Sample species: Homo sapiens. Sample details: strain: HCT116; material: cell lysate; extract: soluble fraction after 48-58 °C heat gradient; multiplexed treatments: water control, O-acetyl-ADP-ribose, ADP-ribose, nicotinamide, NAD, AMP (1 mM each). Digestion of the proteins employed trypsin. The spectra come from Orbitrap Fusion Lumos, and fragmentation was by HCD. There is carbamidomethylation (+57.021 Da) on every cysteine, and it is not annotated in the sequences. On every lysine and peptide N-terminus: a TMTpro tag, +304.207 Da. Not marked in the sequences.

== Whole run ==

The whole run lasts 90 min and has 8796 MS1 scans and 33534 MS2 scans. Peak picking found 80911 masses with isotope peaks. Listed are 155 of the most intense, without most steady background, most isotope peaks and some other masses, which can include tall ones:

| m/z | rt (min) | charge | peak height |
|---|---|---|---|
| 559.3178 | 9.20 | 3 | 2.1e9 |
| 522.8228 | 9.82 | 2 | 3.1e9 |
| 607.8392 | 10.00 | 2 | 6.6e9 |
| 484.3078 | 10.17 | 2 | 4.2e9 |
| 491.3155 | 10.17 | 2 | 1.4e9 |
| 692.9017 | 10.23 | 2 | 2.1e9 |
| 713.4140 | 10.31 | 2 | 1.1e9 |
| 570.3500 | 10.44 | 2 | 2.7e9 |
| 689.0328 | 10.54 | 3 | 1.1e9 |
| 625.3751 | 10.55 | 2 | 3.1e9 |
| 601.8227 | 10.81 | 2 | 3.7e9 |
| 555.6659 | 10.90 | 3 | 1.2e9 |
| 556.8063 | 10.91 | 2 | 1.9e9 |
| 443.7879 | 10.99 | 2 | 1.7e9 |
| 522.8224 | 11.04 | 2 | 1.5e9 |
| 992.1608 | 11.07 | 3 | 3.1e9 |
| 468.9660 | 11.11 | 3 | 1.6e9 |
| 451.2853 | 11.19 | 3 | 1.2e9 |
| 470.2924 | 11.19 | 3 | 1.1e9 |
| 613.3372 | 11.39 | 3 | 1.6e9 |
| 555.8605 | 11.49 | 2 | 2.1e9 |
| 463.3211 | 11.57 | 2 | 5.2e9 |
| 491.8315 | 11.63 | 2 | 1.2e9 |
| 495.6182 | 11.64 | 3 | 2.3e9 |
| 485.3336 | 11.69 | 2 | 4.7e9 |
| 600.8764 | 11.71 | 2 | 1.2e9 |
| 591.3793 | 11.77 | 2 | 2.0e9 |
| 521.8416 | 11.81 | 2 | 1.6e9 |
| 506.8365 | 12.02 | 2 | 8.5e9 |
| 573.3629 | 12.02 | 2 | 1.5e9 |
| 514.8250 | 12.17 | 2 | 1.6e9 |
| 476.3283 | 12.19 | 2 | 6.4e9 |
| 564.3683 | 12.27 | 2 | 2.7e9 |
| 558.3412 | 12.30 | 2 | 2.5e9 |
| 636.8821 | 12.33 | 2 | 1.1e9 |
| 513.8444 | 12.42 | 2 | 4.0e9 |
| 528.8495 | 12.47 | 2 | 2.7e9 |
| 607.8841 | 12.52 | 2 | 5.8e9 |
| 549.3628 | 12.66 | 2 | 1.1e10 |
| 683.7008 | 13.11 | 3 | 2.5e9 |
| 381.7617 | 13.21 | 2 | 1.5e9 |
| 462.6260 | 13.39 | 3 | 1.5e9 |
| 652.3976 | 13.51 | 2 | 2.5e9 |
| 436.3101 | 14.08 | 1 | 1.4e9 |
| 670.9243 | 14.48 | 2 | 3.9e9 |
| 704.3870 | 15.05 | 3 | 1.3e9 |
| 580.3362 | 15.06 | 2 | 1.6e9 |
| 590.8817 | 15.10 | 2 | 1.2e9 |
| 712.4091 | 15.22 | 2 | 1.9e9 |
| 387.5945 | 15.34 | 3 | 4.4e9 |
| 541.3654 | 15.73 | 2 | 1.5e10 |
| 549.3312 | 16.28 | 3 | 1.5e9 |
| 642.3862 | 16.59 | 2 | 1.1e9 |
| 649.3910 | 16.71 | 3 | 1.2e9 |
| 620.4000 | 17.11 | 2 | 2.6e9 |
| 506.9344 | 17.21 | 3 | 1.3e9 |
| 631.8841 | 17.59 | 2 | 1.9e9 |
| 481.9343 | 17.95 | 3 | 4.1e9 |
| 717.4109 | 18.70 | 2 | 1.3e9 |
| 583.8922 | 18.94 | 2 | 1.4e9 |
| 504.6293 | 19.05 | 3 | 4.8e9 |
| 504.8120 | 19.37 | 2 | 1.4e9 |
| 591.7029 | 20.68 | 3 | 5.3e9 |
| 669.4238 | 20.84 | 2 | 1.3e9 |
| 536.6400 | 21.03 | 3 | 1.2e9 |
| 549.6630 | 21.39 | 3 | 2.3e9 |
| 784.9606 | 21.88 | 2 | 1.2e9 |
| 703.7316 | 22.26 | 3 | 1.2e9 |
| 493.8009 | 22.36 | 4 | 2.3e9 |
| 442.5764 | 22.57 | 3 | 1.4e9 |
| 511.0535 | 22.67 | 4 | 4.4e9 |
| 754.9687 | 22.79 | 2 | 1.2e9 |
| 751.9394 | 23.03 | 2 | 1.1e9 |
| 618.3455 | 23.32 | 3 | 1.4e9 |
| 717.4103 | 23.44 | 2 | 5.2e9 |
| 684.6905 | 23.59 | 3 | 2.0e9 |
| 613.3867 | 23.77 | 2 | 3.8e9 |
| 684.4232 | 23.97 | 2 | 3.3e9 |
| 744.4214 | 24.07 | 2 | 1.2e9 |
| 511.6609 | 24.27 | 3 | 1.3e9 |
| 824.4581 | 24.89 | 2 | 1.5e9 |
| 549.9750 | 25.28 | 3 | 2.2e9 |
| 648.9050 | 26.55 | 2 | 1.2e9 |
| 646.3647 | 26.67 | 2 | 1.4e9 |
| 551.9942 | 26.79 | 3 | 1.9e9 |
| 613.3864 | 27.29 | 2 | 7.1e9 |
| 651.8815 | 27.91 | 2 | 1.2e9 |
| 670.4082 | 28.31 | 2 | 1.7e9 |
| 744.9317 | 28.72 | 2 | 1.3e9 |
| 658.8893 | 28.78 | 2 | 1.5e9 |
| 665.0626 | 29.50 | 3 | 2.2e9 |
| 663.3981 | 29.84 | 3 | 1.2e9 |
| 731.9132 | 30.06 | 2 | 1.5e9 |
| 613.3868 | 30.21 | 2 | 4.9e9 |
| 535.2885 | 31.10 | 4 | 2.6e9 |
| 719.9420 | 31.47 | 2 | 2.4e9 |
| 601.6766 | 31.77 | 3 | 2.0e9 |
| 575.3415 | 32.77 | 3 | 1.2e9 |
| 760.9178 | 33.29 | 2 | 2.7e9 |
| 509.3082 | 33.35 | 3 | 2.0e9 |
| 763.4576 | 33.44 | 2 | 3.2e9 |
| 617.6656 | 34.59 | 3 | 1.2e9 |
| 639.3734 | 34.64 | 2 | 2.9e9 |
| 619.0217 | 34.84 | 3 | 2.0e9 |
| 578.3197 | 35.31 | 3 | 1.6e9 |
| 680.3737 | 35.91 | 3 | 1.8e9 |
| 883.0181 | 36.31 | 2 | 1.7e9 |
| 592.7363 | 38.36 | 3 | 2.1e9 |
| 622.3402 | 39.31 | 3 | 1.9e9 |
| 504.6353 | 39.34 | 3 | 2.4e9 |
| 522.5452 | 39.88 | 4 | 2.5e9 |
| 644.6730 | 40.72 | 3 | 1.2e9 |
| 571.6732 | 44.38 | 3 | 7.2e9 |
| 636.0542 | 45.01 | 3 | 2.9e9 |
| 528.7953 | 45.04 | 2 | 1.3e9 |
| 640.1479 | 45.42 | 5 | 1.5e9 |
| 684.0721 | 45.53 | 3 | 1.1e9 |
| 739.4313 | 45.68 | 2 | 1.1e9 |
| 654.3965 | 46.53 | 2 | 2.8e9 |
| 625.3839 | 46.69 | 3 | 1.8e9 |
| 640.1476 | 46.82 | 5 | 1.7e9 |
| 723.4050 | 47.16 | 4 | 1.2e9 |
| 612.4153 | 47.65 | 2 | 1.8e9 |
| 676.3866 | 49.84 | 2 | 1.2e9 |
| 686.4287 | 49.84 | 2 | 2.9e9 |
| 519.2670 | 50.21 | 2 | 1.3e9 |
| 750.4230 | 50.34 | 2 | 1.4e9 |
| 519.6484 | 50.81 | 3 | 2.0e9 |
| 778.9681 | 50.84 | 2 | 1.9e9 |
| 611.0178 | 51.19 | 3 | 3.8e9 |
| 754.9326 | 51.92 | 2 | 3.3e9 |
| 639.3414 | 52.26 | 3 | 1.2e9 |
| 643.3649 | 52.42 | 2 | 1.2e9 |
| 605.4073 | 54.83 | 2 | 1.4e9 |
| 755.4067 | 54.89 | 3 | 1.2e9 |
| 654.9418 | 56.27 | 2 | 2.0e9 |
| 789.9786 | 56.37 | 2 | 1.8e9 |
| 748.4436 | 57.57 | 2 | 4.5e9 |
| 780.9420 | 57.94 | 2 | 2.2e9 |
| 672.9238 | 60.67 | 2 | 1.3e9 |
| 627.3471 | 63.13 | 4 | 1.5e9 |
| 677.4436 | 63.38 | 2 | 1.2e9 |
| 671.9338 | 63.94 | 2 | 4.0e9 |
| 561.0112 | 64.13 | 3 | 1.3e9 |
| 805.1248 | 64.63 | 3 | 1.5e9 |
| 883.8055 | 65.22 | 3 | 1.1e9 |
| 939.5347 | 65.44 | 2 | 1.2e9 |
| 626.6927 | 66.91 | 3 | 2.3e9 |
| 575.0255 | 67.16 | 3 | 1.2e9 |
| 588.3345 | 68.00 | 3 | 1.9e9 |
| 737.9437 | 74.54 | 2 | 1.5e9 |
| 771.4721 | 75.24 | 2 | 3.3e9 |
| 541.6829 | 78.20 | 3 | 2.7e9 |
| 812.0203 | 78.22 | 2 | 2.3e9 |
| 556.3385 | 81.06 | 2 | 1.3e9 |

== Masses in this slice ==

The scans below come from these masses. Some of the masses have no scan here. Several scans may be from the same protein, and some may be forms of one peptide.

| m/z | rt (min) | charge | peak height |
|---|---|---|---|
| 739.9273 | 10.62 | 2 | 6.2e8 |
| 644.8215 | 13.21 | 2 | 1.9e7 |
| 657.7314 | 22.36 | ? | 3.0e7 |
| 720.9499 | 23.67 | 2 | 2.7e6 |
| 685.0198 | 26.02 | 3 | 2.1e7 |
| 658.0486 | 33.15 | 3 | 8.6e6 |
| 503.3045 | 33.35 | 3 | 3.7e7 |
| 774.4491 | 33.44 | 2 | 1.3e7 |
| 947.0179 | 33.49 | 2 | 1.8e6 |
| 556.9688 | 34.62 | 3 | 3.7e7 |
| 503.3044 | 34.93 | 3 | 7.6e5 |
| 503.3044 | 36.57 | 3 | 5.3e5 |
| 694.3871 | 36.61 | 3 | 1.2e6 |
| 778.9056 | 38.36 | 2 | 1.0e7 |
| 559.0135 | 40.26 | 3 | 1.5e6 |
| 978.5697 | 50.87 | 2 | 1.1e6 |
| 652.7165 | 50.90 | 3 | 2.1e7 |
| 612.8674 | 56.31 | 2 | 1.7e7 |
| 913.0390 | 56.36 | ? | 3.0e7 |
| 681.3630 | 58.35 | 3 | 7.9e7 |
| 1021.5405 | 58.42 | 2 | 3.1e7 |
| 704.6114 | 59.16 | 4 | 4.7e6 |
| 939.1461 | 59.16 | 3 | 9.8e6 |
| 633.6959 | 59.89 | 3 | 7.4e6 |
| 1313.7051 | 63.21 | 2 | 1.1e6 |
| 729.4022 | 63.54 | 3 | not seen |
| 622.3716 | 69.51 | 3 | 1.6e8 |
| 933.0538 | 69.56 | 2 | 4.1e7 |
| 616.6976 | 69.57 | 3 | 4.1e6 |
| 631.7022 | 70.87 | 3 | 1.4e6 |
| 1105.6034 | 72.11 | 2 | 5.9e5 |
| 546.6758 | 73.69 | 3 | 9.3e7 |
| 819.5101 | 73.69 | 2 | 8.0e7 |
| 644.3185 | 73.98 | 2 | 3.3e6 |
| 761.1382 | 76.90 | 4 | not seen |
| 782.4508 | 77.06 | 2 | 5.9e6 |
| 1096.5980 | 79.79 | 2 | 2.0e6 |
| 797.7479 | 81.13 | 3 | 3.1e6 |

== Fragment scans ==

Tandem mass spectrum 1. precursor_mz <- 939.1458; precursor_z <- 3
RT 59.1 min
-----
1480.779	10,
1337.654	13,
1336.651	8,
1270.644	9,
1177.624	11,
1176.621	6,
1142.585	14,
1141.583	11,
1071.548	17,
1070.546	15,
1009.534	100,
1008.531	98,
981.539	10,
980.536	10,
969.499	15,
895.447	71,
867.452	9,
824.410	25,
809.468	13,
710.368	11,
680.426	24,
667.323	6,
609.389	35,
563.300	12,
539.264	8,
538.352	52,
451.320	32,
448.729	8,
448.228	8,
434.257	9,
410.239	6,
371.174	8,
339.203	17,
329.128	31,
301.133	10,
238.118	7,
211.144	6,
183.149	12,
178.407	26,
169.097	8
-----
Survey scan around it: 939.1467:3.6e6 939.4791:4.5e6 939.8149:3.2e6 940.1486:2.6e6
Leading candidate: EEFNALPACPIQATCEAASK
Assignment confidence: 99%
Labelled peaks:
* 169.097 = internal PA
* 183.149 = internal LP-CO
* 211.144 = internal LP
* 329.128 = internal PAC
* 339.203 = internal PIQ
* 371.174 = internal CPI
* 410.239 = internal PIQA
* 434.257 = b1
* 451.320 = y1
* 538.352 = y2
* 539.264 = internal PACPI
* 563.300 = b2
* 609.389 = y3
* 667.323 = internal PACPIQ
* 680.426 = y4
* 710.368 = b3
* 809.468 = y5
* 824.410 = b4
* 867.452 = a5
* 895.447 = b5
* 969.499 = y6
* 980.536 = a6
* 981.539 = a6 iso1
* 1008.531 = b6
* 1009.534 = b6 iso1
* 1070.546 = y7
* 1071.548 = y7 iso1
* 1141.583 = y8
* 1142.585 = y8 iso1
* 1176.621 = b8
* 1336.651 = b9
* 1337.654 = b9 iso1

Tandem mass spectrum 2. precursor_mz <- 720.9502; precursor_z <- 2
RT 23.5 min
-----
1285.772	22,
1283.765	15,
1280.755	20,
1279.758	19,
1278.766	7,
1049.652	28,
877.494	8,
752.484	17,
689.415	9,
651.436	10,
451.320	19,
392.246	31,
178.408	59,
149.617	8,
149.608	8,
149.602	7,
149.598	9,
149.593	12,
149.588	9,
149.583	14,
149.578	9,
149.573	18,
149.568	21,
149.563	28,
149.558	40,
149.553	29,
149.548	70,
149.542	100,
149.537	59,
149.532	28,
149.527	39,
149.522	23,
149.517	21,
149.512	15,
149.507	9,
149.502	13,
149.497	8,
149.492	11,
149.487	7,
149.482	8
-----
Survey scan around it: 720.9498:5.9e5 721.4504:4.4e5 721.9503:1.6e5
Leading candidate: SPTVTSIK
Assignment confidence: 80%
Labelled peaks:
* 392.246 = b1
* 451.320 = y1
* 651.436 = y3
* 689.415 = b4
* 752.484 = y4
* 877.494 = b6
* 1049.652 = y7

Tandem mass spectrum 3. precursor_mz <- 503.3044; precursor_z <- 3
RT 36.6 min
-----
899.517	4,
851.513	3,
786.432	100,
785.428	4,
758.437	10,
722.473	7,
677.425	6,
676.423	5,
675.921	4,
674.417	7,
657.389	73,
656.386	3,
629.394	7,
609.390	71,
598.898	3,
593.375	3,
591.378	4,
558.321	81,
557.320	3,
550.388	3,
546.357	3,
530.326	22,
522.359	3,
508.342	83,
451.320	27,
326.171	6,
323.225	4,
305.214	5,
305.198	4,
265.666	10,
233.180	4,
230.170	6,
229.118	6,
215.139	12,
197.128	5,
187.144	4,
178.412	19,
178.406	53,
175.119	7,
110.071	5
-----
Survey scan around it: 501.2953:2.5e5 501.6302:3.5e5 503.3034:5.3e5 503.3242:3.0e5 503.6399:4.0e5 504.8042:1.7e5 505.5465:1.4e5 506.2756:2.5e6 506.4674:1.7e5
Leading candidate: D[-18.0106]GVVEITGK
Assignment confidence: 85%
Labelled peaks:
* 187.144 = internal IT-CO
* 197.128 = internal IT-H2O
* 215.139 = internal IT
* 229.118 = internal VE
* 305.198 = y3^2
* 305.214 = cleaved tag
* 451.320 = y1
* 508.342 = y2
* 530.326 = a3
* 558.321 = b3
* 591.378 = y3-H2O
* 609.390 = y3
* 629.394 = a4
* 657.389 = b4
* 722.473 = y4
* 758.437 = a5
* 786.432 = b5
* 851.513 = y5
* 899.517 = b6

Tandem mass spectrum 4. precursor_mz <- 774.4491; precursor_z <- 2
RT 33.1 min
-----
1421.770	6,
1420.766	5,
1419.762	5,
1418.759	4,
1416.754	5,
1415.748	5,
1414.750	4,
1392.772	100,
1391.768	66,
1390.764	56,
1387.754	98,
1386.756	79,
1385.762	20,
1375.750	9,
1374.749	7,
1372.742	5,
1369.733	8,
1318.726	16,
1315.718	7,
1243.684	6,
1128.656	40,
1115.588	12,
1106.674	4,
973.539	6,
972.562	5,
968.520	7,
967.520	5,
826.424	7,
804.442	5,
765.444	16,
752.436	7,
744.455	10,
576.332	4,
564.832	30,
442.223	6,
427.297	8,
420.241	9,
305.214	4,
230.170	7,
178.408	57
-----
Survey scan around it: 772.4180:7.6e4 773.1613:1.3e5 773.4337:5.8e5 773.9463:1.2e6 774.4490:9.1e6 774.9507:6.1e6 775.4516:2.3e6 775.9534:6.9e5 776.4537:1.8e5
Leading candidate: no confident match

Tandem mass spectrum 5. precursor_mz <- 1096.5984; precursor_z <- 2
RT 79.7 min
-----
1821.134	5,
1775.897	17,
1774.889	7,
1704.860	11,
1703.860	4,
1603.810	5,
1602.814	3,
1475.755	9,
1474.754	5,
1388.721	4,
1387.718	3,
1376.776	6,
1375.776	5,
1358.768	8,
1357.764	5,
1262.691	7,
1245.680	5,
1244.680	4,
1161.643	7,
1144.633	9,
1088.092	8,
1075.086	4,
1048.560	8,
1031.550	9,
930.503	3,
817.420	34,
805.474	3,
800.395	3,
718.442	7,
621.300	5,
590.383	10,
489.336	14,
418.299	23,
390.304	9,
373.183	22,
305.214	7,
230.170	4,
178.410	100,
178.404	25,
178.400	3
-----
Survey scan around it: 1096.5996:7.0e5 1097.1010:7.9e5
Leading candidate: LATQSNEITIPVTFES[-18.0106]R
Assignment confidence: 35%
Alternatives: LATQSNEITIPVTFE[-18.0106]SR (35%); LATQSNEITIPVT[-18.0106]FESR (15%)
These differ only in where the modification sits.
Labelled peaks for the first candidate:
* 305.214 = cleaved tag
* 373.183 = y3
* 390.304 = a1
* 418.299 = b1
* 489.336 = b2
* 590.383 = b3
* 621.300 = y5
* 718.442 = b4
* 800.395 = y7-NH3
* 805.474 = b5
* 817.420 = y7
* 930.503 = y8
* 1031.550 = y9
* 1048.560 = b7
* 1088.092 = p-NH3^2
* 1144.633 = y10
* 1161.643 = b8
* 1244.680 = b9-H2O
* 1245.680 = b9-H2O iso1
* 1262.691 = b9
* 1357.764 = b10-H2O
* 1358.768 = b10-H2O iso1
* 1375.776 = b10
* 1376.776 = b10 iso1
* 1387.718 = y12
* 1388.721 = y12 iso1
* 1474.754 = y13
* 1602.814 = y14
* 1603.810 = y14 iso1
* 1703.860 = y15
* 1774.889 = y16

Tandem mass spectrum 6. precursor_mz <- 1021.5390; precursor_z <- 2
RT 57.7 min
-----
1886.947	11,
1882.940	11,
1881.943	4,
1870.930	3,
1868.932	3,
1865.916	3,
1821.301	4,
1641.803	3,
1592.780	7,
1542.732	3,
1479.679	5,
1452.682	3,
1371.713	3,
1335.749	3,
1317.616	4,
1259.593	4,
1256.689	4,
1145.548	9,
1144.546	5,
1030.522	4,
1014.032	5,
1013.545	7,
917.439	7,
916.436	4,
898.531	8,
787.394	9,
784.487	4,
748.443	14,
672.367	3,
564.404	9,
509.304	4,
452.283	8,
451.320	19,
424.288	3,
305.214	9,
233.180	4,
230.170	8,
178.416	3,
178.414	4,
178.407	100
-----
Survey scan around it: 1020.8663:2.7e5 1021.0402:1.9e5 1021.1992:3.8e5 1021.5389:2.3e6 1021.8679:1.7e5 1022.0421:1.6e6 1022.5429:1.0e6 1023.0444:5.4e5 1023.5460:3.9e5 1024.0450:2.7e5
Leading candidate: FGYDEIDNGYLK
Assignment confidence: 99%
Labelled peaks:
* 305.214 = cleaved tag
* 424.288 = a1
* 451.320 = y1
* 452.283 = b1
* 509.304 = b2
* 564.404 = y2
* 672.367 = b3
* 784.487 = y4
* 787.394 = b4
* 898.531 = y5
* 916.436 = b5
* 1144.546 = b7

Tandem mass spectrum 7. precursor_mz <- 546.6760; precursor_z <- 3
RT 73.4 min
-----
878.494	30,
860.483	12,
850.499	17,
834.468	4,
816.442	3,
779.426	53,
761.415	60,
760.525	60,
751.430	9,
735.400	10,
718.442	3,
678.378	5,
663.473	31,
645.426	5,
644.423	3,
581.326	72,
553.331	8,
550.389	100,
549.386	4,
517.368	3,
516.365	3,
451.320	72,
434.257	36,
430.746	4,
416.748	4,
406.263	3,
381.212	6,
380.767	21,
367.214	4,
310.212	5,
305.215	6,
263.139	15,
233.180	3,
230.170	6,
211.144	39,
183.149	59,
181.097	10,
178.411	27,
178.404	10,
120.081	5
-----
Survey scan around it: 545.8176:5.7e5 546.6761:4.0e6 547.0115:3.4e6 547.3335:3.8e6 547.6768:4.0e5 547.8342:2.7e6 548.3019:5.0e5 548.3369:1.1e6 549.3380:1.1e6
Leading candidate: EFPTVPLVK
Assignment confidence: 99%
Labelled peaks:
* 120.081 = immonium F
* 183.149 = internal PL-CO
* 211.144 = internal PL
* 305.215 = cleaved tag
* 310.212 = internal VPL
* 380.767 = y4^2
* 406.263 = a1
* 434.257 = b1
* 451.320 = y1
* 550.389 = y2
* 553.331 = a2
* 581.326 = b2
* 663.473 = y3
* 678.378 = b3
* 751.430 = a4
* 760.525 = y4
* 761.415 = b4-H2O
* 779.426 = b4
* 850.499 = a5
* 860.483 = b5-H2O
* 878.494 = b5

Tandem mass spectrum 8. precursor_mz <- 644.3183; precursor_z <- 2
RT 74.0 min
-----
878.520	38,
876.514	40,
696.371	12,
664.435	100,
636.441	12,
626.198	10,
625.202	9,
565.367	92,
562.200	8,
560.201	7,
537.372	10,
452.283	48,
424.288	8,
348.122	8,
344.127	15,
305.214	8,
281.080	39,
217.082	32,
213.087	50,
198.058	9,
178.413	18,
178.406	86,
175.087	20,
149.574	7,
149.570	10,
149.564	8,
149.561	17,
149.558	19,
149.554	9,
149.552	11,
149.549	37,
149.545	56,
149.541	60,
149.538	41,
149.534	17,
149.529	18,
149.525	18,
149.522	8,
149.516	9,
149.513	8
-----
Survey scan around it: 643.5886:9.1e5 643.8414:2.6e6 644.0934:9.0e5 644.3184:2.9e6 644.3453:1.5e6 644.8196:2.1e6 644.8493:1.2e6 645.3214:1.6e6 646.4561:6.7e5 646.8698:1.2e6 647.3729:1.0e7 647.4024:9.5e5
Leading candidate: FLVPDMM[+15.9949]D
Assignment confidence: 95%
Labelled peaks:
* 217.082 = y2-CH4SO
* 281.080 = y2
* 305.214 = cleaved tag
* 344.127 = internal PDM
* 348.122 = y3-CH4SO
* 424.288 = a1
* 452.283 = b1
* 537.372 = a2
* 560.201 = y5-CH4SO
* 565.367 = b2
* 636.441 = a3
* 664.435 = b3
* 876.514 = b5

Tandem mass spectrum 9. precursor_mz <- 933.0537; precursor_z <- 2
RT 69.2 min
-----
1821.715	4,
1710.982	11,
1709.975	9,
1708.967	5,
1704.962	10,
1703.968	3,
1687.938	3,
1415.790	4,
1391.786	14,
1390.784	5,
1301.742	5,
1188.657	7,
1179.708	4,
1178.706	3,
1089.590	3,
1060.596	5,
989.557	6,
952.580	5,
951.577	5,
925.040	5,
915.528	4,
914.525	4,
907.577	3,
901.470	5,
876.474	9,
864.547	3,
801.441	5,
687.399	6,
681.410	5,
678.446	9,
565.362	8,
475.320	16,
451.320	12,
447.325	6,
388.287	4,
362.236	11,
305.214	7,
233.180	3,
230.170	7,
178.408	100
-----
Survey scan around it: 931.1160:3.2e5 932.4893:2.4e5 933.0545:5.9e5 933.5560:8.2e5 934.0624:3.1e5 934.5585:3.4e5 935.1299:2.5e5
Leading candidate: GLPDNISSVLNK
Assignment confidence: 99%
Labelled peaks:
* 305.214 = cleaved tag
* 362.236 = b1
* 447.325 = a2
* 451.320 = y1
* 475.320 = b2
* 565.362 = y2
* 678.446 = y3
* 687.399 = b4
* 801.441 = b5
* 864.547 = y5
* 914.525 = b6
* 915.528 = b6 iso1
* 951.577 = y6
* 952.580 = y6 iso1
* 1178.706 = y8
* 1179.708 = y8 iso1
* 1390.784 = y10

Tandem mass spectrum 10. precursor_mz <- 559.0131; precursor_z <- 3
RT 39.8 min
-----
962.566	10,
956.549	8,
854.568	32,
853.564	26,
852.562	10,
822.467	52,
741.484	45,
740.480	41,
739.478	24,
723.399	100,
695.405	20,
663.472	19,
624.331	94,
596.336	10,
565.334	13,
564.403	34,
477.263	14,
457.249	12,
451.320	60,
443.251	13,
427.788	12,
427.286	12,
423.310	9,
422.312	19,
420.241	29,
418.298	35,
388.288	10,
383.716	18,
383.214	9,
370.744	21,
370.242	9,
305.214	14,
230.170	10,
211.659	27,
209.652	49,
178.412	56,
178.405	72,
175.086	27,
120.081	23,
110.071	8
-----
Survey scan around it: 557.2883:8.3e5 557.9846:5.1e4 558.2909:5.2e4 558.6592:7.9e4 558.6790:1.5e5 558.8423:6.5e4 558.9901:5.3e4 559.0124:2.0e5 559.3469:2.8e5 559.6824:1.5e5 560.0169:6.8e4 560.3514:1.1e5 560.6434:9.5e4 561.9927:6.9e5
Leading candidate: none found

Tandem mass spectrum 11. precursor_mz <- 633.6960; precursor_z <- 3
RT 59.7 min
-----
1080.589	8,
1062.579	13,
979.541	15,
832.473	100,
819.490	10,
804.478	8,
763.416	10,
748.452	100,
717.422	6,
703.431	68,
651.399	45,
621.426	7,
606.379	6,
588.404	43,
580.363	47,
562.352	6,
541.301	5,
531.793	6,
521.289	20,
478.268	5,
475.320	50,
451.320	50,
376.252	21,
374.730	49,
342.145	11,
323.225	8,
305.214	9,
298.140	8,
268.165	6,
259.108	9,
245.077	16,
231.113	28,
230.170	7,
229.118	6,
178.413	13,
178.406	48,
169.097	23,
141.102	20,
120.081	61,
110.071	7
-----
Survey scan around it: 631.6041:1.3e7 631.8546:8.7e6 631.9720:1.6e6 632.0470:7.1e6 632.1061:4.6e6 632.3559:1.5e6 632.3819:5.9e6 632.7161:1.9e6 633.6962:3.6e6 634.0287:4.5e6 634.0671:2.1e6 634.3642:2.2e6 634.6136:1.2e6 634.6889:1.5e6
Leading candidate: AVLDEFTAPAEK
Assignment confidence: 99%
Labelled peaks:
* 120.081 = immonium F
* 141.102 = internal AP-CO
* 169.097 = internal AP
* 229.118 = internal LD
* 245.077 = internal DE
* 298.140 = internal PAE
* 305.214 = cleaved tag
* 374.730 = y4^2
* 376.252 = b1
* 451.320 = y1
* 475.320 = b2
* 562.352 = y2-H2O
* 580.363 = y2
* 588.404 = b3
* 651.399 = y3
* 703.431 = b4
* 748.452 = y4
* 804.478 = a5
* 819.490 = y5
* 832.473 = b5
* 979.541 = b6
* 1062.579 = b7-H2O
* 1080.589 = b7

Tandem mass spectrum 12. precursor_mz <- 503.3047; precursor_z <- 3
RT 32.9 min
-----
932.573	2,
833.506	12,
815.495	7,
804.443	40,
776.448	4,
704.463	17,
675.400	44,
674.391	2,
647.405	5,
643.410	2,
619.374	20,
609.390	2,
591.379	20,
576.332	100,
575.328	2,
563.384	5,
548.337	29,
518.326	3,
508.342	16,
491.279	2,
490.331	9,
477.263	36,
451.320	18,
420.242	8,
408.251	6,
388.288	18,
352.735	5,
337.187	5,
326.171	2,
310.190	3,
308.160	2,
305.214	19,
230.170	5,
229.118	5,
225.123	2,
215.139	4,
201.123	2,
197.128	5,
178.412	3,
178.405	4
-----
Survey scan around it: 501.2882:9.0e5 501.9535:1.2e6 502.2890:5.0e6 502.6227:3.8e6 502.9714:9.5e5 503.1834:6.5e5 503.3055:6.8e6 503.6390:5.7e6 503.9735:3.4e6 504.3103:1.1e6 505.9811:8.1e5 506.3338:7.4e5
Leading candidate: DGVVEIT[-18.0106]GK
Assignment confidence: 90%
Labelled peaks:
* 197.128 = internal IT[-18.0106]
* 201.123 = internal VE-CO
* 229.118 = internal VE
* 305.214 = cleaved tag
* 308.160 = internal EIT[-18.0106]-H2O
* 326.171 = internal EIT[-18.0106]
* 352.735 = y4^2
* 408.251 = y5-H2O^2
* 420.242 = b1
* 451.320 = y1
* 477.263 = b2
* 490.331 = y2-H2O
* 508.342 = y2
* 548.337 = a3
* 576.332 = b3
* 591.379 = y3
* 647.405 = a4
* 675.400 = b4
* 704.463 = y4
* 776.448 = a5
* 804.443 = b5
* 815.495 = y5-H2O
* 833.506 = y5
* 932.573 = y6

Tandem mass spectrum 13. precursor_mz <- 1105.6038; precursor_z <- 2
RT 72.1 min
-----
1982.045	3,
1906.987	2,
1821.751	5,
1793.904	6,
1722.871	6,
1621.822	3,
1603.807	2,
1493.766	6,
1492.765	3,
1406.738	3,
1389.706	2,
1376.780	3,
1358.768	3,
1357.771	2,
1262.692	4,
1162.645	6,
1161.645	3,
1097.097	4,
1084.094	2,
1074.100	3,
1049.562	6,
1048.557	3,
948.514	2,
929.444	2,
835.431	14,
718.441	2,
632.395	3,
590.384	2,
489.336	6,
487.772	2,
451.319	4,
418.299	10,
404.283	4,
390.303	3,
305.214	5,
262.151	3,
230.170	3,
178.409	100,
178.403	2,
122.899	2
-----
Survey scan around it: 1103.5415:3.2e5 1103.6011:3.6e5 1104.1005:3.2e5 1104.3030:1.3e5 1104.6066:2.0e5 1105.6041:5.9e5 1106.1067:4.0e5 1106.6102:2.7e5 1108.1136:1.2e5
Leading candidate: LATQSNEITIPVTFESR
Assignment confidence: 99%
Labelled peaks:
* 262.151 = y2
* 305.214 = cleaved tag
* 390.303 = a1
* 418.299 = b1
* 489.336 = b2
* 590.384 = b3
* 718.441 = b4
* 835.431 = y7
* 948.514 = y8
* 1048.557 = b7
* 1049.562 = y9
* 1097.097 = p-NH3^2
* 1161.645 = b8
* 1162.645 = y10
* 1262.692 = b9
* 1357.771 = b10-H2O
* 1358.768 = b10-H2O iso1
* 1492.765 = y13
* 1603.807 = y14-NH3

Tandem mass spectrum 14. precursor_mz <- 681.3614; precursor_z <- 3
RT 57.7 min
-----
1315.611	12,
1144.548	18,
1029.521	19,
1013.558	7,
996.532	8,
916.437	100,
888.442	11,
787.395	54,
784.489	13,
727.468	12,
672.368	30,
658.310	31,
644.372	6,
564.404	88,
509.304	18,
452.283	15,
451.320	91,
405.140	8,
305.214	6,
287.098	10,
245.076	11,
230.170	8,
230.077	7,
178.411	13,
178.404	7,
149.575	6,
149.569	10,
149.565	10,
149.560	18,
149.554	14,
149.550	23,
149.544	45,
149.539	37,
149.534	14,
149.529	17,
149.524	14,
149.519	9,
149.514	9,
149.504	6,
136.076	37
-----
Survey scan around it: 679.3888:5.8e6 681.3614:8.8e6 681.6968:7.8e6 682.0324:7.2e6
Same neutral mass as scan 6, in a different charge state and at about the same time. The peaks in common include scan 6's b2, b3, b4, b5, b7, y1, y2 and y4.
Leading candidate: FGYDEIDNGYLK
Assignment confidence: 99%
Labelled peaks:
* 136.076 = immonium Y
* 230.077 = internal DN
* 245.076 = internal DE
* 287.098 = internal DNG
* 305.214 = cleaved tag
* 451.320 = y1
* 452.283 = b1
* 509.304 = b2
* 564.404 = y2
* 644.372 = a3
* 672.368 = b3
* 727.468 = y3
* 784.489 = y4
* 787.395 = b4
* 888.442 = a5
* 916.437 = b5
* 996.532 = y6-NH3
* 1013.558 = y6
* 1029.521 = b6
* 1144.548 = b7
* 1315.611 = b9

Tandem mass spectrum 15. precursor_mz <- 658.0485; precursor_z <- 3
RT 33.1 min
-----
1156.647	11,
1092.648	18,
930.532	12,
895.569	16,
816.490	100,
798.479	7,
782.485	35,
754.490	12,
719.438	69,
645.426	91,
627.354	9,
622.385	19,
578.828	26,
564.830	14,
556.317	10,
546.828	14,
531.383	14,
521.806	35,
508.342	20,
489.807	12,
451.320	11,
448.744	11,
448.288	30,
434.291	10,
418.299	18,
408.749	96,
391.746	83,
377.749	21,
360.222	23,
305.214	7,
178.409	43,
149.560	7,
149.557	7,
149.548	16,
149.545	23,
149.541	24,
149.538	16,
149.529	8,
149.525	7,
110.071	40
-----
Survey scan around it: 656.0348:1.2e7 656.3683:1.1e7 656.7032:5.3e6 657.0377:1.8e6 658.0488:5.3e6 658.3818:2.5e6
Leading candidate: ILNHLM[+15.9949]NPPNGK
Assignment confidence: 99%
Labelled peaks:
* 110.071 = immonium H
* 305.214 = cleaved tag
* 360.222 = y4^2
* 391.746 = b4^2
* 408.749 = y5^2
* 418.299 = b1
* 434.291 = y1-NH3
* 448.288 = b5^2
* 451.320 = y1
* 508.342 = y2
* 521.806 = b6^2
* 531.383 = b2
* 578.828 = b7^2
* 622.385 = y3
* 627.354 = b8^2
* 645.426 = b3
* 719.438 = y4
* 754.490 = a4
* 782.485 = b4
* 816.490 = y5
* 895.569 = b5
* 930.532 = y6
* 1092.648 = b7-CH4SO
* 1156.647 = b7

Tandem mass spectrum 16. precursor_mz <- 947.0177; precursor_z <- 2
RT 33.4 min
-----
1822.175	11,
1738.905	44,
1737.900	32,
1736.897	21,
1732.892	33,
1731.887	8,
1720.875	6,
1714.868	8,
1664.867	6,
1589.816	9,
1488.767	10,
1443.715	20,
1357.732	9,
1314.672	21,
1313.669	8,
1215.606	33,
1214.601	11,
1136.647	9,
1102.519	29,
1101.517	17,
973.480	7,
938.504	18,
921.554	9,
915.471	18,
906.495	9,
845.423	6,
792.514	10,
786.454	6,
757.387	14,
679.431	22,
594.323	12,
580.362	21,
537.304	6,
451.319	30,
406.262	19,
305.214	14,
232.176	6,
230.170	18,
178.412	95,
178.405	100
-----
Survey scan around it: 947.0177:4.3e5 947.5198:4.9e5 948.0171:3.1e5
Leading candidate: TMGYSQEIVEK
Assignment confidence: 99%
Labelled peaks:
* 305.214 = cleaved tag
* 406.262 = b1
* 451.319 = y1
* 537.304 = b2
* 580.362 = y2
* 594.323 = b3
* 679.431 = y3
* 757.387 = b4
* 792.514 = y4
* 921.554 = y5
* 938.504 = p-NH3^2
* 1101.517 = b7
* 1136.647 = y7
* 1214.601 = b8
* 1313.669 = b9

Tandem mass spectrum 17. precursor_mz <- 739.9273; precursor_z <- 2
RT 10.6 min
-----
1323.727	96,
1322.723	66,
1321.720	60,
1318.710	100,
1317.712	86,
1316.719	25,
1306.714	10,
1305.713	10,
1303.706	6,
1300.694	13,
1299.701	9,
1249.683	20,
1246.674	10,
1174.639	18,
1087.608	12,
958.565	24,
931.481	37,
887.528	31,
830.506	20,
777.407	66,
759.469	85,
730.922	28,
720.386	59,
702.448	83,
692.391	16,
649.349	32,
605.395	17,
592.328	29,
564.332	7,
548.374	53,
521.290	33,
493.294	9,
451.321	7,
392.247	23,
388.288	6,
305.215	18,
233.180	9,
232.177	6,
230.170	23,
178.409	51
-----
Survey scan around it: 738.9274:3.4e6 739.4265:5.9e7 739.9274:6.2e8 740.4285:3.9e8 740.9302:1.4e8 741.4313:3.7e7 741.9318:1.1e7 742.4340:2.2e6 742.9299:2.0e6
Leading candidate: SEAGAGPGPK
Assignment confidence: 99%
Labelled peaks:
* 305.215 = cleaved tag
* 392.247 = b1
* 451.321 = y1
* 493.294 = a2
* 521.290 = b2
* 548.374 = y2
* 564.332 = a3
* 592.328 = b3
* 605.395 = y3
* 649.349 = b4
* 692.391 = a5
* 702.448 = y4
* 720.386 = b5
* 730.922 = p-H2O^2
* 759.469 = y5
* 777.407 = b6
* 830.506 = y6
* 887.528 = y7
* 931.481 = b8
* 958.565 = y8
* 1087.608 = y9

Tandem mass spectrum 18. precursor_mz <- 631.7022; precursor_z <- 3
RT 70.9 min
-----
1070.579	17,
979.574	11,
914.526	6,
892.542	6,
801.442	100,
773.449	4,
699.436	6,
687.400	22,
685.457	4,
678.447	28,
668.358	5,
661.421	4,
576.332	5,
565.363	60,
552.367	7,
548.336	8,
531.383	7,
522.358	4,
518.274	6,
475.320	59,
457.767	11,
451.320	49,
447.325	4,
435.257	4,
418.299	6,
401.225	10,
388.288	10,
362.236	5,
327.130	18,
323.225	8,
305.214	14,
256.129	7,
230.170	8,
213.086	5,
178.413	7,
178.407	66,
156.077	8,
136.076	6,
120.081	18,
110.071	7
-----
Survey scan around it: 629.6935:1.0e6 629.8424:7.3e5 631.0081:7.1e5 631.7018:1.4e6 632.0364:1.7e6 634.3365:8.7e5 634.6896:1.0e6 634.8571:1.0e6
Relative to scan 9, the neutral mass is about 27.99 Da heavier. Shared peaks include that scan's b1, b2, b4, b5, b6, y1, y2 and y3. Shifted by that mass: scan 9's y5 to 892.542, y6 to 979.574.
Leading candidate: GLPDNISS[+27.9949]VLNK
Assignment confidence: 70%
Alternatives: GLPDNIS[+27.9949]SVLNK (5%)
These differ only in where the modification sits.
Labelled peaks for the first candidate:
* 213.086 = internal PD
* 305.214 = cleaved tag
* 327.130 = internal PDN
* 362.236 = b1
* 447.325 = a2
* 451.320 = y1
* 475.320 = b2
* 548.336 = y2-NH3
* 565.363 = y2
* 661.421 = y3-NH3
* 678.447 = y3
* 687.400 = b4
* 773.449 = a5
* 801.442 = b5
* 892.542 = y5
* 914.526 = b6
* 979.574 = y6

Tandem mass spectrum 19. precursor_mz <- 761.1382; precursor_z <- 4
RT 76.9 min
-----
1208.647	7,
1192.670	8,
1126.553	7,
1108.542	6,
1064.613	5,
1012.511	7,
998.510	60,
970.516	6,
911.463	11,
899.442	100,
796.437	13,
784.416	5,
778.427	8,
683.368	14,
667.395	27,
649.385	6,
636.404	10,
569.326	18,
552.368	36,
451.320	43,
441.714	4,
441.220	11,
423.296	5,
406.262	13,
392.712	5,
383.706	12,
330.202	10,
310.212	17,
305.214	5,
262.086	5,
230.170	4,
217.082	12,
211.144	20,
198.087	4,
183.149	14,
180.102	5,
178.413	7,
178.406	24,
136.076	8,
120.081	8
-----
Leading candidate: TYNTDVPLVLM[+15.9949]NSFNTDEDTK
Assignment confidence: 99%
Labelled peaks:
* 120.081 = immonium F
* 136.076 = immonium Y
* 183.149 = internal PL-CO
* 211.144 = internal PL
* 217.082 = internal TD
* 262.086 = internal M[+15.9949]N
* 305.214 = cleaved tag
* 310.212 = internal VPL
* 406.262 = b1
* 423.296 = internal PLVL
* 451.320 = y1
* 552.368 = y2
* 569.326 = b2
* 649.385 = y3-H2O
* 667.395 = y3
* 683.368 = b3
* 778.427 = y4-H2O
* 784.416 = b4
* 796.437 = y4
* 899.442 = b5
* 911.463 = y5
* 970.516 = a6
* 998.510 = b6
* 1012.511 = y6
* 1108.542 = y7-H2O
* 1126.553 = y7
* 1208.647 = b8

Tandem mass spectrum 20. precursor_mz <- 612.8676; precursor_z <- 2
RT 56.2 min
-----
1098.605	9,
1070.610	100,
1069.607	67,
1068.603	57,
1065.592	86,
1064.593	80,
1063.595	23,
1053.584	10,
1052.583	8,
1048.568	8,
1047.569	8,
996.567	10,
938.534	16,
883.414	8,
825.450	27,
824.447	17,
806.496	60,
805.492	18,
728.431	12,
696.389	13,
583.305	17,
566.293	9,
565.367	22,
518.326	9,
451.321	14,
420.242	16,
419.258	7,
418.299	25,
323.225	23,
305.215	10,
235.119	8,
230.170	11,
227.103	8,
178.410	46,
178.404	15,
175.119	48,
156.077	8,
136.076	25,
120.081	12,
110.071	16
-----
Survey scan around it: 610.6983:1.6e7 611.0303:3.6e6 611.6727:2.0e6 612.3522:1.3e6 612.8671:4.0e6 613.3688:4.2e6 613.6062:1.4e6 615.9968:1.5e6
Leading candidate: DYLQLLR
Assignment confidence: 95%
Labelled peaks:
* 136.076 = immonium Y
* 175.119 = y1
* 305.215 = cleaved tag
* 420.242 = b1
* 583.305 = b2
* 696.389 = b3
* 805.492 = y6
* 824.447 = b4

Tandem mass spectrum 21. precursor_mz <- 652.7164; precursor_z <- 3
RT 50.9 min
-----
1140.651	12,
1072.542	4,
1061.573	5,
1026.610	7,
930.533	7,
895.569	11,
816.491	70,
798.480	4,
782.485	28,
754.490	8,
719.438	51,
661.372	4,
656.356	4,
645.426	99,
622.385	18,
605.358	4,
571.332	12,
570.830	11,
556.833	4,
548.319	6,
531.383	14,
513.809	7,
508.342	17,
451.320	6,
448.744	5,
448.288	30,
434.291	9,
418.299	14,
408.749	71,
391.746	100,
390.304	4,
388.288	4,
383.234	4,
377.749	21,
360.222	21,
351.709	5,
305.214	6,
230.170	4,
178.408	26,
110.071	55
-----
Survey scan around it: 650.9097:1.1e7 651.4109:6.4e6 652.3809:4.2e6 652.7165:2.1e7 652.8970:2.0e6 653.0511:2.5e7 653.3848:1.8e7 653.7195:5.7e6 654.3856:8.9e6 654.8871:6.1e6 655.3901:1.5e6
Compared with scan 15, the neutral mass is about 16.00 Da lighter. Shared peaks include scan 15's y1, y2, y3, y4, y4^2, y5, y5^2 and y6. Moved by the same mass, divided by the ion's charge: scan 15's b6^2 to 513.809, b7 to 1140.651, b7^2 to 570.830.
Leading candidate: ILNHLMNPPNGK
Assignment confidence: 99%
Labelled peaks:
* 110.071 = immonium H
* 305.214 = cleaved tag
* 351.709 = y4-NH3^2
* 360.222 = y4^2
* 383.234 = b4-NH3^2
* 390.304 = a1
* 391.746 = b4^2
* 408.749 = y5^2
* 418.299 = b1
* 434.291 = y1-NH3
* 448.288 = b5^2
* 451.320 = y1
* 508.342 = y2
* 513.809 = b6^2
* 531.383 = b2
* 570.830 = b7^2
* 571.332 = b7^2 iso1
* 605.358 = y3-NH3
* 622.385 = y3
* 645.426 = b3
* 656.356 = y9^2
* 719.438 = y4
* 754.490 = a4
* 782.485 = b4
* 816.491 = y5
* 895.569 = b5
* 930.533 = y6
* 1026.610 = b6
* 1061.573 = y7
* 1140.651 = b7

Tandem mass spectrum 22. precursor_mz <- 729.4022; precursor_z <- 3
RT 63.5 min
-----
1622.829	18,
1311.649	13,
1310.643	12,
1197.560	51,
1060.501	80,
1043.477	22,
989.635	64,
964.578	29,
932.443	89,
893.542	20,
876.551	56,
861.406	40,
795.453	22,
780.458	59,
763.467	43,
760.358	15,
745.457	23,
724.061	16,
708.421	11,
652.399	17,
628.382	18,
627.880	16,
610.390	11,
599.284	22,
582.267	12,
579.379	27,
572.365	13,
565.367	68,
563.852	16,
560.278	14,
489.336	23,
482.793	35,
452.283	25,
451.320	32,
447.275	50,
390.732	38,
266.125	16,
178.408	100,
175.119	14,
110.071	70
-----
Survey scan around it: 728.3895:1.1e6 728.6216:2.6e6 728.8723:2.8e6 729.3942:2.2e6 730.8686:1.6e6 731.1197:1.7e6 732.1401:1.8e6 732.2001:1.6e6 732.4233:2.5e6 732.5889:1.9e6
Leading candidate: FLPTLLHQATAEQQER
Assignment confidence: 99%
Labelled peaks:
* 110.071 = immonium H
* 175.119 = y1
* 266.125 = internal HQ
* 452.283 = b1
* 560.278 = y4
* 563.852 = b7^2
* 565.367 = b2
* 599.284 = y10^2
* 627.880 = b8^2
* 628.382 = b8^2 iso1
* 745.457 = b4-H2O
* 760.358 = y6
* 763.467 = b4
* 861.406 = y7
* 876.551 = b5
* 932.443 = y8
* 989.635 = b6
* 1043.477 = y9-NH3
* 1060.501 = y9
* 1197.560 = y10
* 1310.643 = y11
* 1311.649 = y11 iso1

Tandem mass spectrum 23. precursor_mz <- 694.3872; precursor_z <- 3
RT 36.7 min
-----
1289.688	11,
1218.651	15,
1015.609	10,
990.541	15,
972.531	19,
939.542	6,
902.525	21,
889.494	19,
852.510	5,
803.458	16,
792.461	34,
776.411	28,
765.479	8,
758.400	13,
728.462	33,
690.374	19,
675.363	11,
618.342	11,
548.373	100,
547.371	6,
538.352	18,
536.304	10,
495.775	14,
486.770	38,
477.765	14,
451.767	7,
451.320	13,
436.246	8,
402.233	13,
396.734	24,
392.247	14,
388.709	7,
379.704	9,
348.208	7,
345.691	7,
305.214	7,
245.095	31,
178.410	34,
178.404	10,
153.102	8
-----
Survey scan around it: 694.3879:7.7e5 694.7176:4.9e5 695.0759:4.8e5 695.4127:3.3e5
Leading candidate: SPEGTLTVEAPM[+15.9949]PK
Assignment confidence: 99%
Labelled peaks:
* 245.095 = internal PM[+15.9949]
* 305.214 = cleaved tag
* 348.208 = y3^2
* 392.247 = b1
* 396.734 = y4^2
* 451.320 = y1
* 548.373 = y2
* 618.342 = b3
* 675.363 = b4
* 728.462 = y4-CH4SO
* 758.400 = b5-H2O
* 776.411 = b5
* 792.461 = y4
* 889.494 = b6
* 972.531 = b7-H2O
* 990.541 = b7
* 1218.651 = b9
* 1289.688 = b10

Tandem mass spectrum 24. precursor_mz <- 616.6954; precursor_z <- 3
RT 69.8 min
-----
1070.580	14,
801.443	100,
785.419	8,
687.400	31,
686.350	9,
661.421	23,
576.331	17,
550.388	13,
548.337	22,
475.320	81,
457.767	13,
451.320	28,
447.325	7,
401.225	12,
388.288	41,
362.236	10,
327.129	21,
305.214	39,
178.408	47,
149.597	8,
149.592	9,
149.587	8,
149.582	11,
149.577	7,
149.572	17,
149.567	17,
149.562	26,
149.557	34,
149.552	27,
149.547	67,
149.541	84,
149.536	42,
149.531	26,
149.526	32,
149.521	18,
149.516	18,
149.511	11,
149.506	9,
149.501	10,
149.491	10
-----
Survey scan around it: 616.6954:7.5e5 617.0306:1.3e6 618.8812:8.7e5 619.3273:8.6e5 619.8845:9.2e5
Compared with scan 9, the neutral mass is about 17.03 Da lighter. Recurring here: scan 9's b1, b2, b4, b5 and y1. Moved by the same mass: scan 9's y2 to 548.337, y3 to 661.421.
Leading candidate: GLPDNISSVLN[-17.0265]K
Assignment confidence: 75%
Labelled peaks:
* 305.214 = cleaved tag
* 327.129 = internal PDN
* 362.236 = b1
* 447.325 = a2
* 451.320 = y1
* 475.320 = b2
* 548.337 = y2
* 661.421 = y3
* 687.400 = b4
* 801.443 = b5
* 1070.580 = b8-H2O

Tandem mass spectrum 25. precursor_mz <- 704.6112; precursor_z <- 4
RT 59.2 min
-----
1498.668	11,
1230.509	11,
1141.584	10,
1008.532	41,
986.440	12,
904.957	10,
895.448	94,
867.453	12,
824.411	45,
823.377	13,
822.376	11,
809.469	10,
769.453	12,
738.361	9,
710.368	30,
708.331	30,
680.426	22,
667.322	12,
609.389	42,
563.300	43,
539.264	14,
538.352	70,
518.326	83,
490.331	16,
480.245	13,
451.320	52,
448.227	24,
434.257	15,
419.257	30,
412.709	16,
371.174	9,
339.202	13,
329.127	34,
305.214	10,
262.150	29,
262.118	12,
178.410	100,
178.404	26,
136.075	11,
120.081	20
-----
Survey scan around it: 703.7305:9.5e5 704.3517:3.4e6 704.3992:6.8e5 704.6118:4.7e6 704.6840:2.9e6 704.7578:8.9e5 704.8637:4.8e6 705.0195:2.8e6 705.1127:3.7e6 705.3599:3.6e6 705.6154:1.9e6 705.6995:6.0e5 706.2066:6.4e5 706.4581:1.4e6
Same neutral mass as scan 1, at another charge and at about the same time. Shared peaks include scan 1's b5, b6, y1, y2, y3, y4, y5 and y8.
Leading candidate: EEFNALPACPIQATCEAASK
Assignment confidence: 99%
Labelled peaks:
* 120.081 = immonium F
* 262.118 = internal FN
* 305.214 = cleaved tag
* 329.127 = internal PAC
* 339.202 = internal PIQ
* 371.174 = internal CPI
* 434.257 = b1
* 451.320 = y1
* 538.352 = y2
* 539.264 = internal PACPI
* 563.300 = b2
* 609.389 = y3
* 667.322 = internal PACPIQ
* 680.426 = y4
* 710.368 = b3
* 809.469 = y5
* 824.411 = b4
* 867.453 = a5
* 895.448 = b5
* 1008.532 = b6
* 1141.584 = y8

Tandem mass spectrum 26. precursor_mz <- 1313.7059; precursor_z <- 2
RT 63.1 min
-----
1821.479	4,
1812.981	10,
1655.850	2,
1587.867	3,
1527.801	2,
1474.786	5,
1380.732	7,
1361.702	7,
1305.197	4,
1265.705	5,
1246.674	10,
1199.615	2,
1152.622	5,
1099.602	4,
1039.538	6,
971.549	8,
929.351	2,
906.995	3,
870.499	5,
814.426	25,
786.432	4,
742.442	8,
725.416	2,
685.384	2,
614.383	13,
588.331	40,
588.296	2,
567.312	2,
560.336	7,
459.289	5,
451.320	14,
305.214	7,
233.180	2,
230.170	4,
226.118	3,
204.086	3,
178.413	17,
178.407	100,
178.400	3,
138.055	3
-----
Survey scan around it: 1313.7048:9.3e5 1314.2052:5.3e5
Leading candidate: PGEPEPQILDFQTQQYK
Assignment confidence: 99%
Labelled peaks:
* 226.118 = internal PQ
* 305.214 = cleaved tag
* 451.320 = y1
* 459.289 = b2
* 560.336 = a3
* 567.312 = internal PQILD
* 588.331 = b3
* 614.383 = y2
* 685.384 = b4
* 725.416 = y3-NH3
* 742.442 = y3
* 786.432 = a5
* 814.426 = b5
* 870.499 = y4
* 906.995 = y12^2
* 971.549 = y5
* 1039.538 = b7
* 1099.602 = y6
* 1152.622 = b8
* 1246.674 = y7
* 1265.705 = b9
* 1305.197 = p-NH3^2
* 1361.702 = y8
* 1380.732 = b10
* 1474.786 = y9
* 1527.801 = b11
* 1587.867 = y10
* 1655.850 = b12
* 1812.981 = y12

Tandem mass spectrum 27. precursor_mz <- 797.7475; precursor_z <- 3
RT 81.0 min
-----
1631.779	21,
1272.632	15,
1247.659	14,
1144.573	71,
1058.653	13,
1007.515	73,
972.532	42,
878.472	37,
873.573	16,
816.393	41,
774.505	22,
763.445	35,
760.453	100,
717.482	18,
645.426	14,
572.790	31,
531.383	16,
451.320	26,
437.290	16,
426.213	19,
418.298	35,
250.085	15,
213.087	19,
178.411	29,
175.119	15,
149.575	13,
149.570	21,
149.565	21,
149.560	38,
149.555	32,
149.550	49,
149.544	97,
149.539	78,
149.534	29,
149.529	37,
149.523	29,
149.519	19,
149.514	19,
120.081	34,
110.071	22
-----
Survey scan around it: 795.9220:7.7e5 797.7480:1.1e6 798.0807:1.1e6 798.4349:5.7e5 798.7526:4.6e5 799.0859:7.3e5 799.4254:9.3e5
Leading candidate: ILNDPDFQHEDLNFLTR
Assignment confidence: 99%
Labelled peaks:
* 110.071 = immonium H
* 120.081 = immonium F
* 175.119 = y1
* 213.087 = internal DP
* 418.298 = b1
* 531.383 = b2
* 572.790 = y9^2
* 645.426 = b3
* 760.453 = b4
* 763.445 = y6
* 816.393 = y13^2
* 878.472 = y7
* 972.532 = b6
* 1007.515 = y8
* 1144.573 = y9
* 1247.659 = b8
* 1272.632 = y10
* 1631.779 = y13

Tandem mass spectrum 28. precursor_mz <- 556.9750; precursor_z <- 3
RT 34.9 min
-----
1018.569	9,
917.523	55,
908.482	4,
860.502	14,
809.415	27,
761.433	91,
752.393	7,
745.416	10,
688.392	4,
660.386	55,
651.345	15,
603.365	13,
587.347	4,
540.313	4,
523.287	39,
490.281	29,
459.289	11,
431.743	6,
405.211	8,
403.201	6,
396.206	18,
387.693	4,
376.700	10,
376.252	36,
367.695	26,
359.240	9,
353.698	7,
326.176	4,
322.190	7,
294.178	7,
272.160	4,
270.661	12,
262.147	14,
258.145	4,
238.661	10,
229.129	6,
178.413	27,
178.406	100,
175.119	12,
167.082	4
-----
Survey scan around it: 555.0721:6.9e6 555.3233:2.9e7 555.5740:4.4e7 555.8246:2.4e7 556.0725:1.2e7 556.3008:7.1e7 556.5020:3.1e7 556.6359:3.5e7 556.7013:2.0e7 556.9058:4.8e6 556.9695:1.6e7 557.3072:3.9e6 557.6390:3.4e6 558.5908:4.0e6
Leading candidate: AM[+15.9949]QTGVTGIMIAR
Assignment confidence: 99%
Labelled peaks:
* 175.119 = y1
* 229.129 = y2-NH3
* 258.145 = internal TGV
* 272.160 = internal TGI
* 359.240 = y3
* 376.252 = b1
* 403.201 = internal TGIM
* 459.289 = b2-CH4SO
* 490.281 = y4
* 523.287 = b2
* 587.347 = b3-CH4SO
* 603.365 = y5
* 651.345 = b3
* 660.386 = y6
* 688.392 = b4-CH4SO
* 745.416 = b5-CH4SO
* 752.393 = b4
* 761.433 = y7
* 809.415 = b5
* 860.502 = y8
* 908.482 = b6
* 917.523 = y9
* 1018.569 = y10

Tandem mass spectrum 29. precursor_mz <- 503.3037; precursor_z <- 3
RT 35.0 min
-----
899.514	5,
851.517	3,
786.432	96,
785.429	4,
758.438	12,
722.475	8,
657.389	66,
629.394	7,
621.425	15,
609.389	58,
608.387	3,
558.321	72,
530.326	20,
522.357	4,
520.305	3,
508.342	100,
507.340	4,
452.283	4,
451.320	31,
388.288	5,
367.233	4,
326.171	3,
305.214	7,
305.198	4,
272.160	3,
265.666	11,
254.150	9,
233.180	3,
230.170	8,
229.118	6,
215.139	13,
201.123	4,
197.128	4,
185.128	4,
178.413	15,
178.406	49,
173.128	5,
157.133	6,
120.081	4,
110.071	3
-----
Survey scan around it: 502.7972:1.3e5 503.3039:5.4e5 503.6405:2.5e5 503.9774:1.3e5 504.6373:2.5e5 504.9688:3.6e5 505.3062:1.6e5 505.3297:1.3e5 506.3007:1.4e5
Same precursor as scan 3, but 2 min earlier. The peaks in common include scan 3's b5, b6, y1, y2, y3, y3^2, y4 and y5.
Leading candidate: D[-18.0106]GVVEITGK
Assignment confidence: 85%
Labelled peaks:
* 197.128 = internal IT-H2O
* 201.123 = internal VE-CO
* 215.139 = internal IT
* 229.118 = internal VE
* 254.150 = internal ITG-H2O
* 272.160 = internal ITG
* 305.198 = y3^2
* 305.214 = cleaved tag
* 451.320 = y1
* 508.342 = y2
* 530.326 = a3
* 558.321 = b3
* 609.389 = y3
* 629.394 = a4
* 657.389 = b4
* 722.475 = y4
* 758.438 = a5
* 786.432 = b5
* 851.517 = y5
* 899.514 = b6

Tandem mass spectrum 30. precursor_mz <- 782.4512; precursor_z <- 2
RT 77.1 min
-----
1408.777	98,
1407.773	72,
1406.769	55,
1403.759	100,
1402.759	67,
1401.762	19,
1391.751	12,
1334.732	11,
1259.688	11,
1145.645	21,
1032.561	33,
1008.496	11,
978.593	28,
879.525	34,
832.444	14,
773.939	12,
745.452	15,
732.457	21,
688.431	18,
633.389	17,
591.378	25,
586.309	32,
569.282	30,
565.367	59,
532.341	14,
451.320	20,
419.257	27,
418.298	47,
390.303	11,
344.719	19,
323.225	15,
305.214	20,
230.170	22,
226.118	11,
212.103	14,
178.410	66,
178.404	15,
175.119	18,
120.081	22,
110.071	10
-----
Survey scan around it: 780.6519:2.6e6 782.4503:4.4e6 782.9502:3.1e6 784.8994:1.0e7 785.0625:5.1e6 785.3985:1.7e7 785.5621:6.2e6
Leading candidate: NITVFVPQWR
Assignment confidence: 99%
Labelled peaks:
* 120.081 = immonium F
* 175.119 = y1
* 305.214 = cleaved tag
* 419.257 = b1
* 532.341 = b2
* 569.282 = y4-NH3
* 586.309 = y4
* 633.389 = b3
* 732.457 = b4
* 773.939 = p-NH3^2
* 832.444 = y6
* 879.525 = b5
* 978.593 = b6
* 1032.561 = y8
* 1145.645 = y9

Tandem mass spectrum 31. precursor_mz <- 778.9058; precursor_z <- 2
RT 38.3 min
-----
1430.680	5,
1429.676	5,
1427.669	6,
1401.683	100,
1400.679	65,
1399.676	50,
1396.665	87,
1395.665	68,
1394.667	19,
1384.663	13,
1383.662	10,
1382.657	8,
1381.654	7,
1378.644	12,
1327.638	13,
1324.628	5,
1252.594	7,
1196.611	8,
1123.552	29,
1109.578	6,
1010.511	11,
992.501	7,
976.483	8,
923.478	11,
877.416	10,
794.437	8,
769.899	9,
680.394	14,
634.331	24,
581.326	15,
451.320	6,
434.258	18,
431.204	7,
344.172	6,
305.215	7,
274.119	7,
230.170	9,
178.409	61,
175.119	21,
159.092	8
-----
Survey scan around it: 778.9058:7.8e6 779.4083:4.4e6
Leading candidate: EFVNESVSWR
Assignment confidence: 99%
Labelled peaks:
* 159.092 = immonium W
* 175.119 = y1
* 305.215 = cleaved tag
* 344.172 = y2-NH3
* 431.204 = y3-NH3
* 434.258 = b1
* 581.326 = b2
* 634.331 = y5
* 680.394 = b3
* 769.899 = p-H2O^2
* 794.437 = b4
* 877.416 = y7
* 923.478 = b5
* 976.483 = y8
* 992.501 = b6-H2O
* 1010.511 = b6
* 1109.578 = b7
* 1123.552 = y9
* 1196.611 = b8

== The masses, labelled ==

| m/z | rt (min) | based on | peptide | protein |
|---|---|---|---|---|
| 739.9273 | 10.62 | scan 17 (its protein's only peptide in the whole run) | SEAGAGPGPK | IMUP (rests on one peptide) |
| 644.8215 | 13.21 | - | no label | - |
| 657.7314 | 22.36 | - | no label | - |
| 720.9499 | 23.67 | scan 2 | SPTVTSIK (uncertain) | ACOX1, if the peptide is right |
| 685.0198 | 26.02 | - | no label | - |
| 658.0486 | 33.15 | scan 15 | ILNHLM[+15.9949]NPPNGK | UGP2 |
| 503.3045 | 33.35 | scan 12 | DGVVEIT[-18.0106]GK | HSPB1 |
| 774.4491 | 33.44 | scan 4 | no label | - |
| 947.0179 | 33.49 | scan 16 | TMGYSQEIVEK | N4BP1 |
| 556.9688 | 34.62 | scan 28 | AM[+15.9949]QTGVTGIMIAR | DUS3L |
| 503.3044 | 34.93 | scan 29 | D[-18.0106]GVVEITGK | HSPB1 |
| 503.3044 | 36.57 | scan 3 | D[-18.0106]GVVEITGK | HSPB1 |
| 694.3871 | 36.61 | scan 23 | SPEGTLTVEAPM[+15.9949]PK | HSPB1 |
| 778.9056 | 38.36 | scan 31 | EFVNESVSWR | N4BP1 |
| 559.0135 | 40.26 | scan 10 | no label | - |
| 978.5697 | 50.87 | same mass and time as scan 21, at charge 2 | ILNHLMNPPNGK | UGP2 |
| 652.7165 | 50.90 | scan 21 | ILNHLMNPPNGK | UGP2 |
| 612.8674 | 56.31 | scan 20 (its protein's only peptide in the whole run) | DYLQLLR | SLC35A4 (rests on one peptide) |
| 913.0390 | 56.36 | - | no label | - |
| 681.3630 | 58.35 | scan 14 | FGYDEIDNGYLK | ACOX1 |
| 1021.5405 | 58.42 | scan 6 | FGYDEIDNGYLK | ACOX1 |
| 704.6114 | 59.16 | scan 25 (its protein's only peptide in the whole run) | EEFNALPACPIQATCEAASK | PTPRA (rests on one peptide) |
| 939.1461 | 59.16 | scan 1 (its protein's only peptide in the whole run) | EEFNALPACPIQATCEAASK | PTPRA (rests on one peptide) |
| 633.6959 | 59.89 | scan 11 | AVLDEFTAPAEK | N4BP1 |
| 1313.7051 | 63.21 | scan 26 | PGEPEPQILDFQTQQYK | ACOX1 |
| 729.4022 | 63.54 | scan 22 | FLPTLLHQATAEQQER | a variant or close relative of ACOX1 |
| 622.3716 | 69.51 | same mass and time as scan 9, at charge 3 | GLPDNISSVLNK | UGP2 |
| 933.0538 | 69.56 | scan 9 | GLPDNISSVLNK | UGP2 |
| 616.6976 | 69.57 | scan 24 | GLPDNISSVLN[-17.0265]K (uncertain) | UGP2, if the peptide is right |
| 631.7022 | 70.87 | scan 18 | GLPDNISS[+27.9949]VLNK (uncertain) | UGP2, if the peptide is right |
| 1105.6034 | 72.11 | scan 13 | LATQSNEITIPVTFESR | HSPB1 |
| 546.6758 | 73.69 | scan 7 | EFPTVPLVK | UGP2 |
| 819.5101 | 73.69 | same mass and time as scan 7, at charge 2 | EFPTVPLVK | UGP2 |
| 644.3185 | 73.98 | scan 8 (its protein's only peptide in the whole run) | FLVPDMM[+15.9949]D | KHDRBS1 (rests on one peptide) |
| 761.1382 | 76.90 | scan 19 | TYNTDVPLVLM[+15.9949]NSFNTDEDTK | UGP2 |
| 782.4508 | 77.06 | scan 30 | NITVFVPQWR | N4BP1 |
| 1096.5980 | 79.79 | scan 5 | LATQSNEITIPVTFES[-18.0106]R (site uncertain) | HSPB1 |
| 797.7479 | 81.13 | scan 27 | ILNDPDFQHEDLNFLTR | ACOX1 |

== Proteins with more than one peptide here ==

- Scans 3, 5, 12, 13, 23 and 29: 3 peptides of Heat shock protein beta-1 (HSPB1, P04792). These scans cover residues 115-123 and 158-188 of its 205 residues.
- Scans 6, 14, 22, 26 and 27: 4 peptides of Peroxisomal acyl-coenzyme A oxidase 1 (ACOX1, Q15067) or of its close relatives. Scan 2 may belong here too.
- Scans 7, 9, 15, 19 and 21: 4 peptides of UTP--glucose-1-phosphate uridylyltransferase (UGP2, Q16851). These scans cover residues 96-107, 152-172, 263-274 and 423-431 of its 508 residues. Scans 18 and 24 may belong here too.
- Scans 11, 16, 30 and 31: 4 peptides of NEDD4-binding protein 1 (N4BP1, O75113). These scans cover residues 5-16, 356-366, 656-665 and 727-736 of its 896 residues.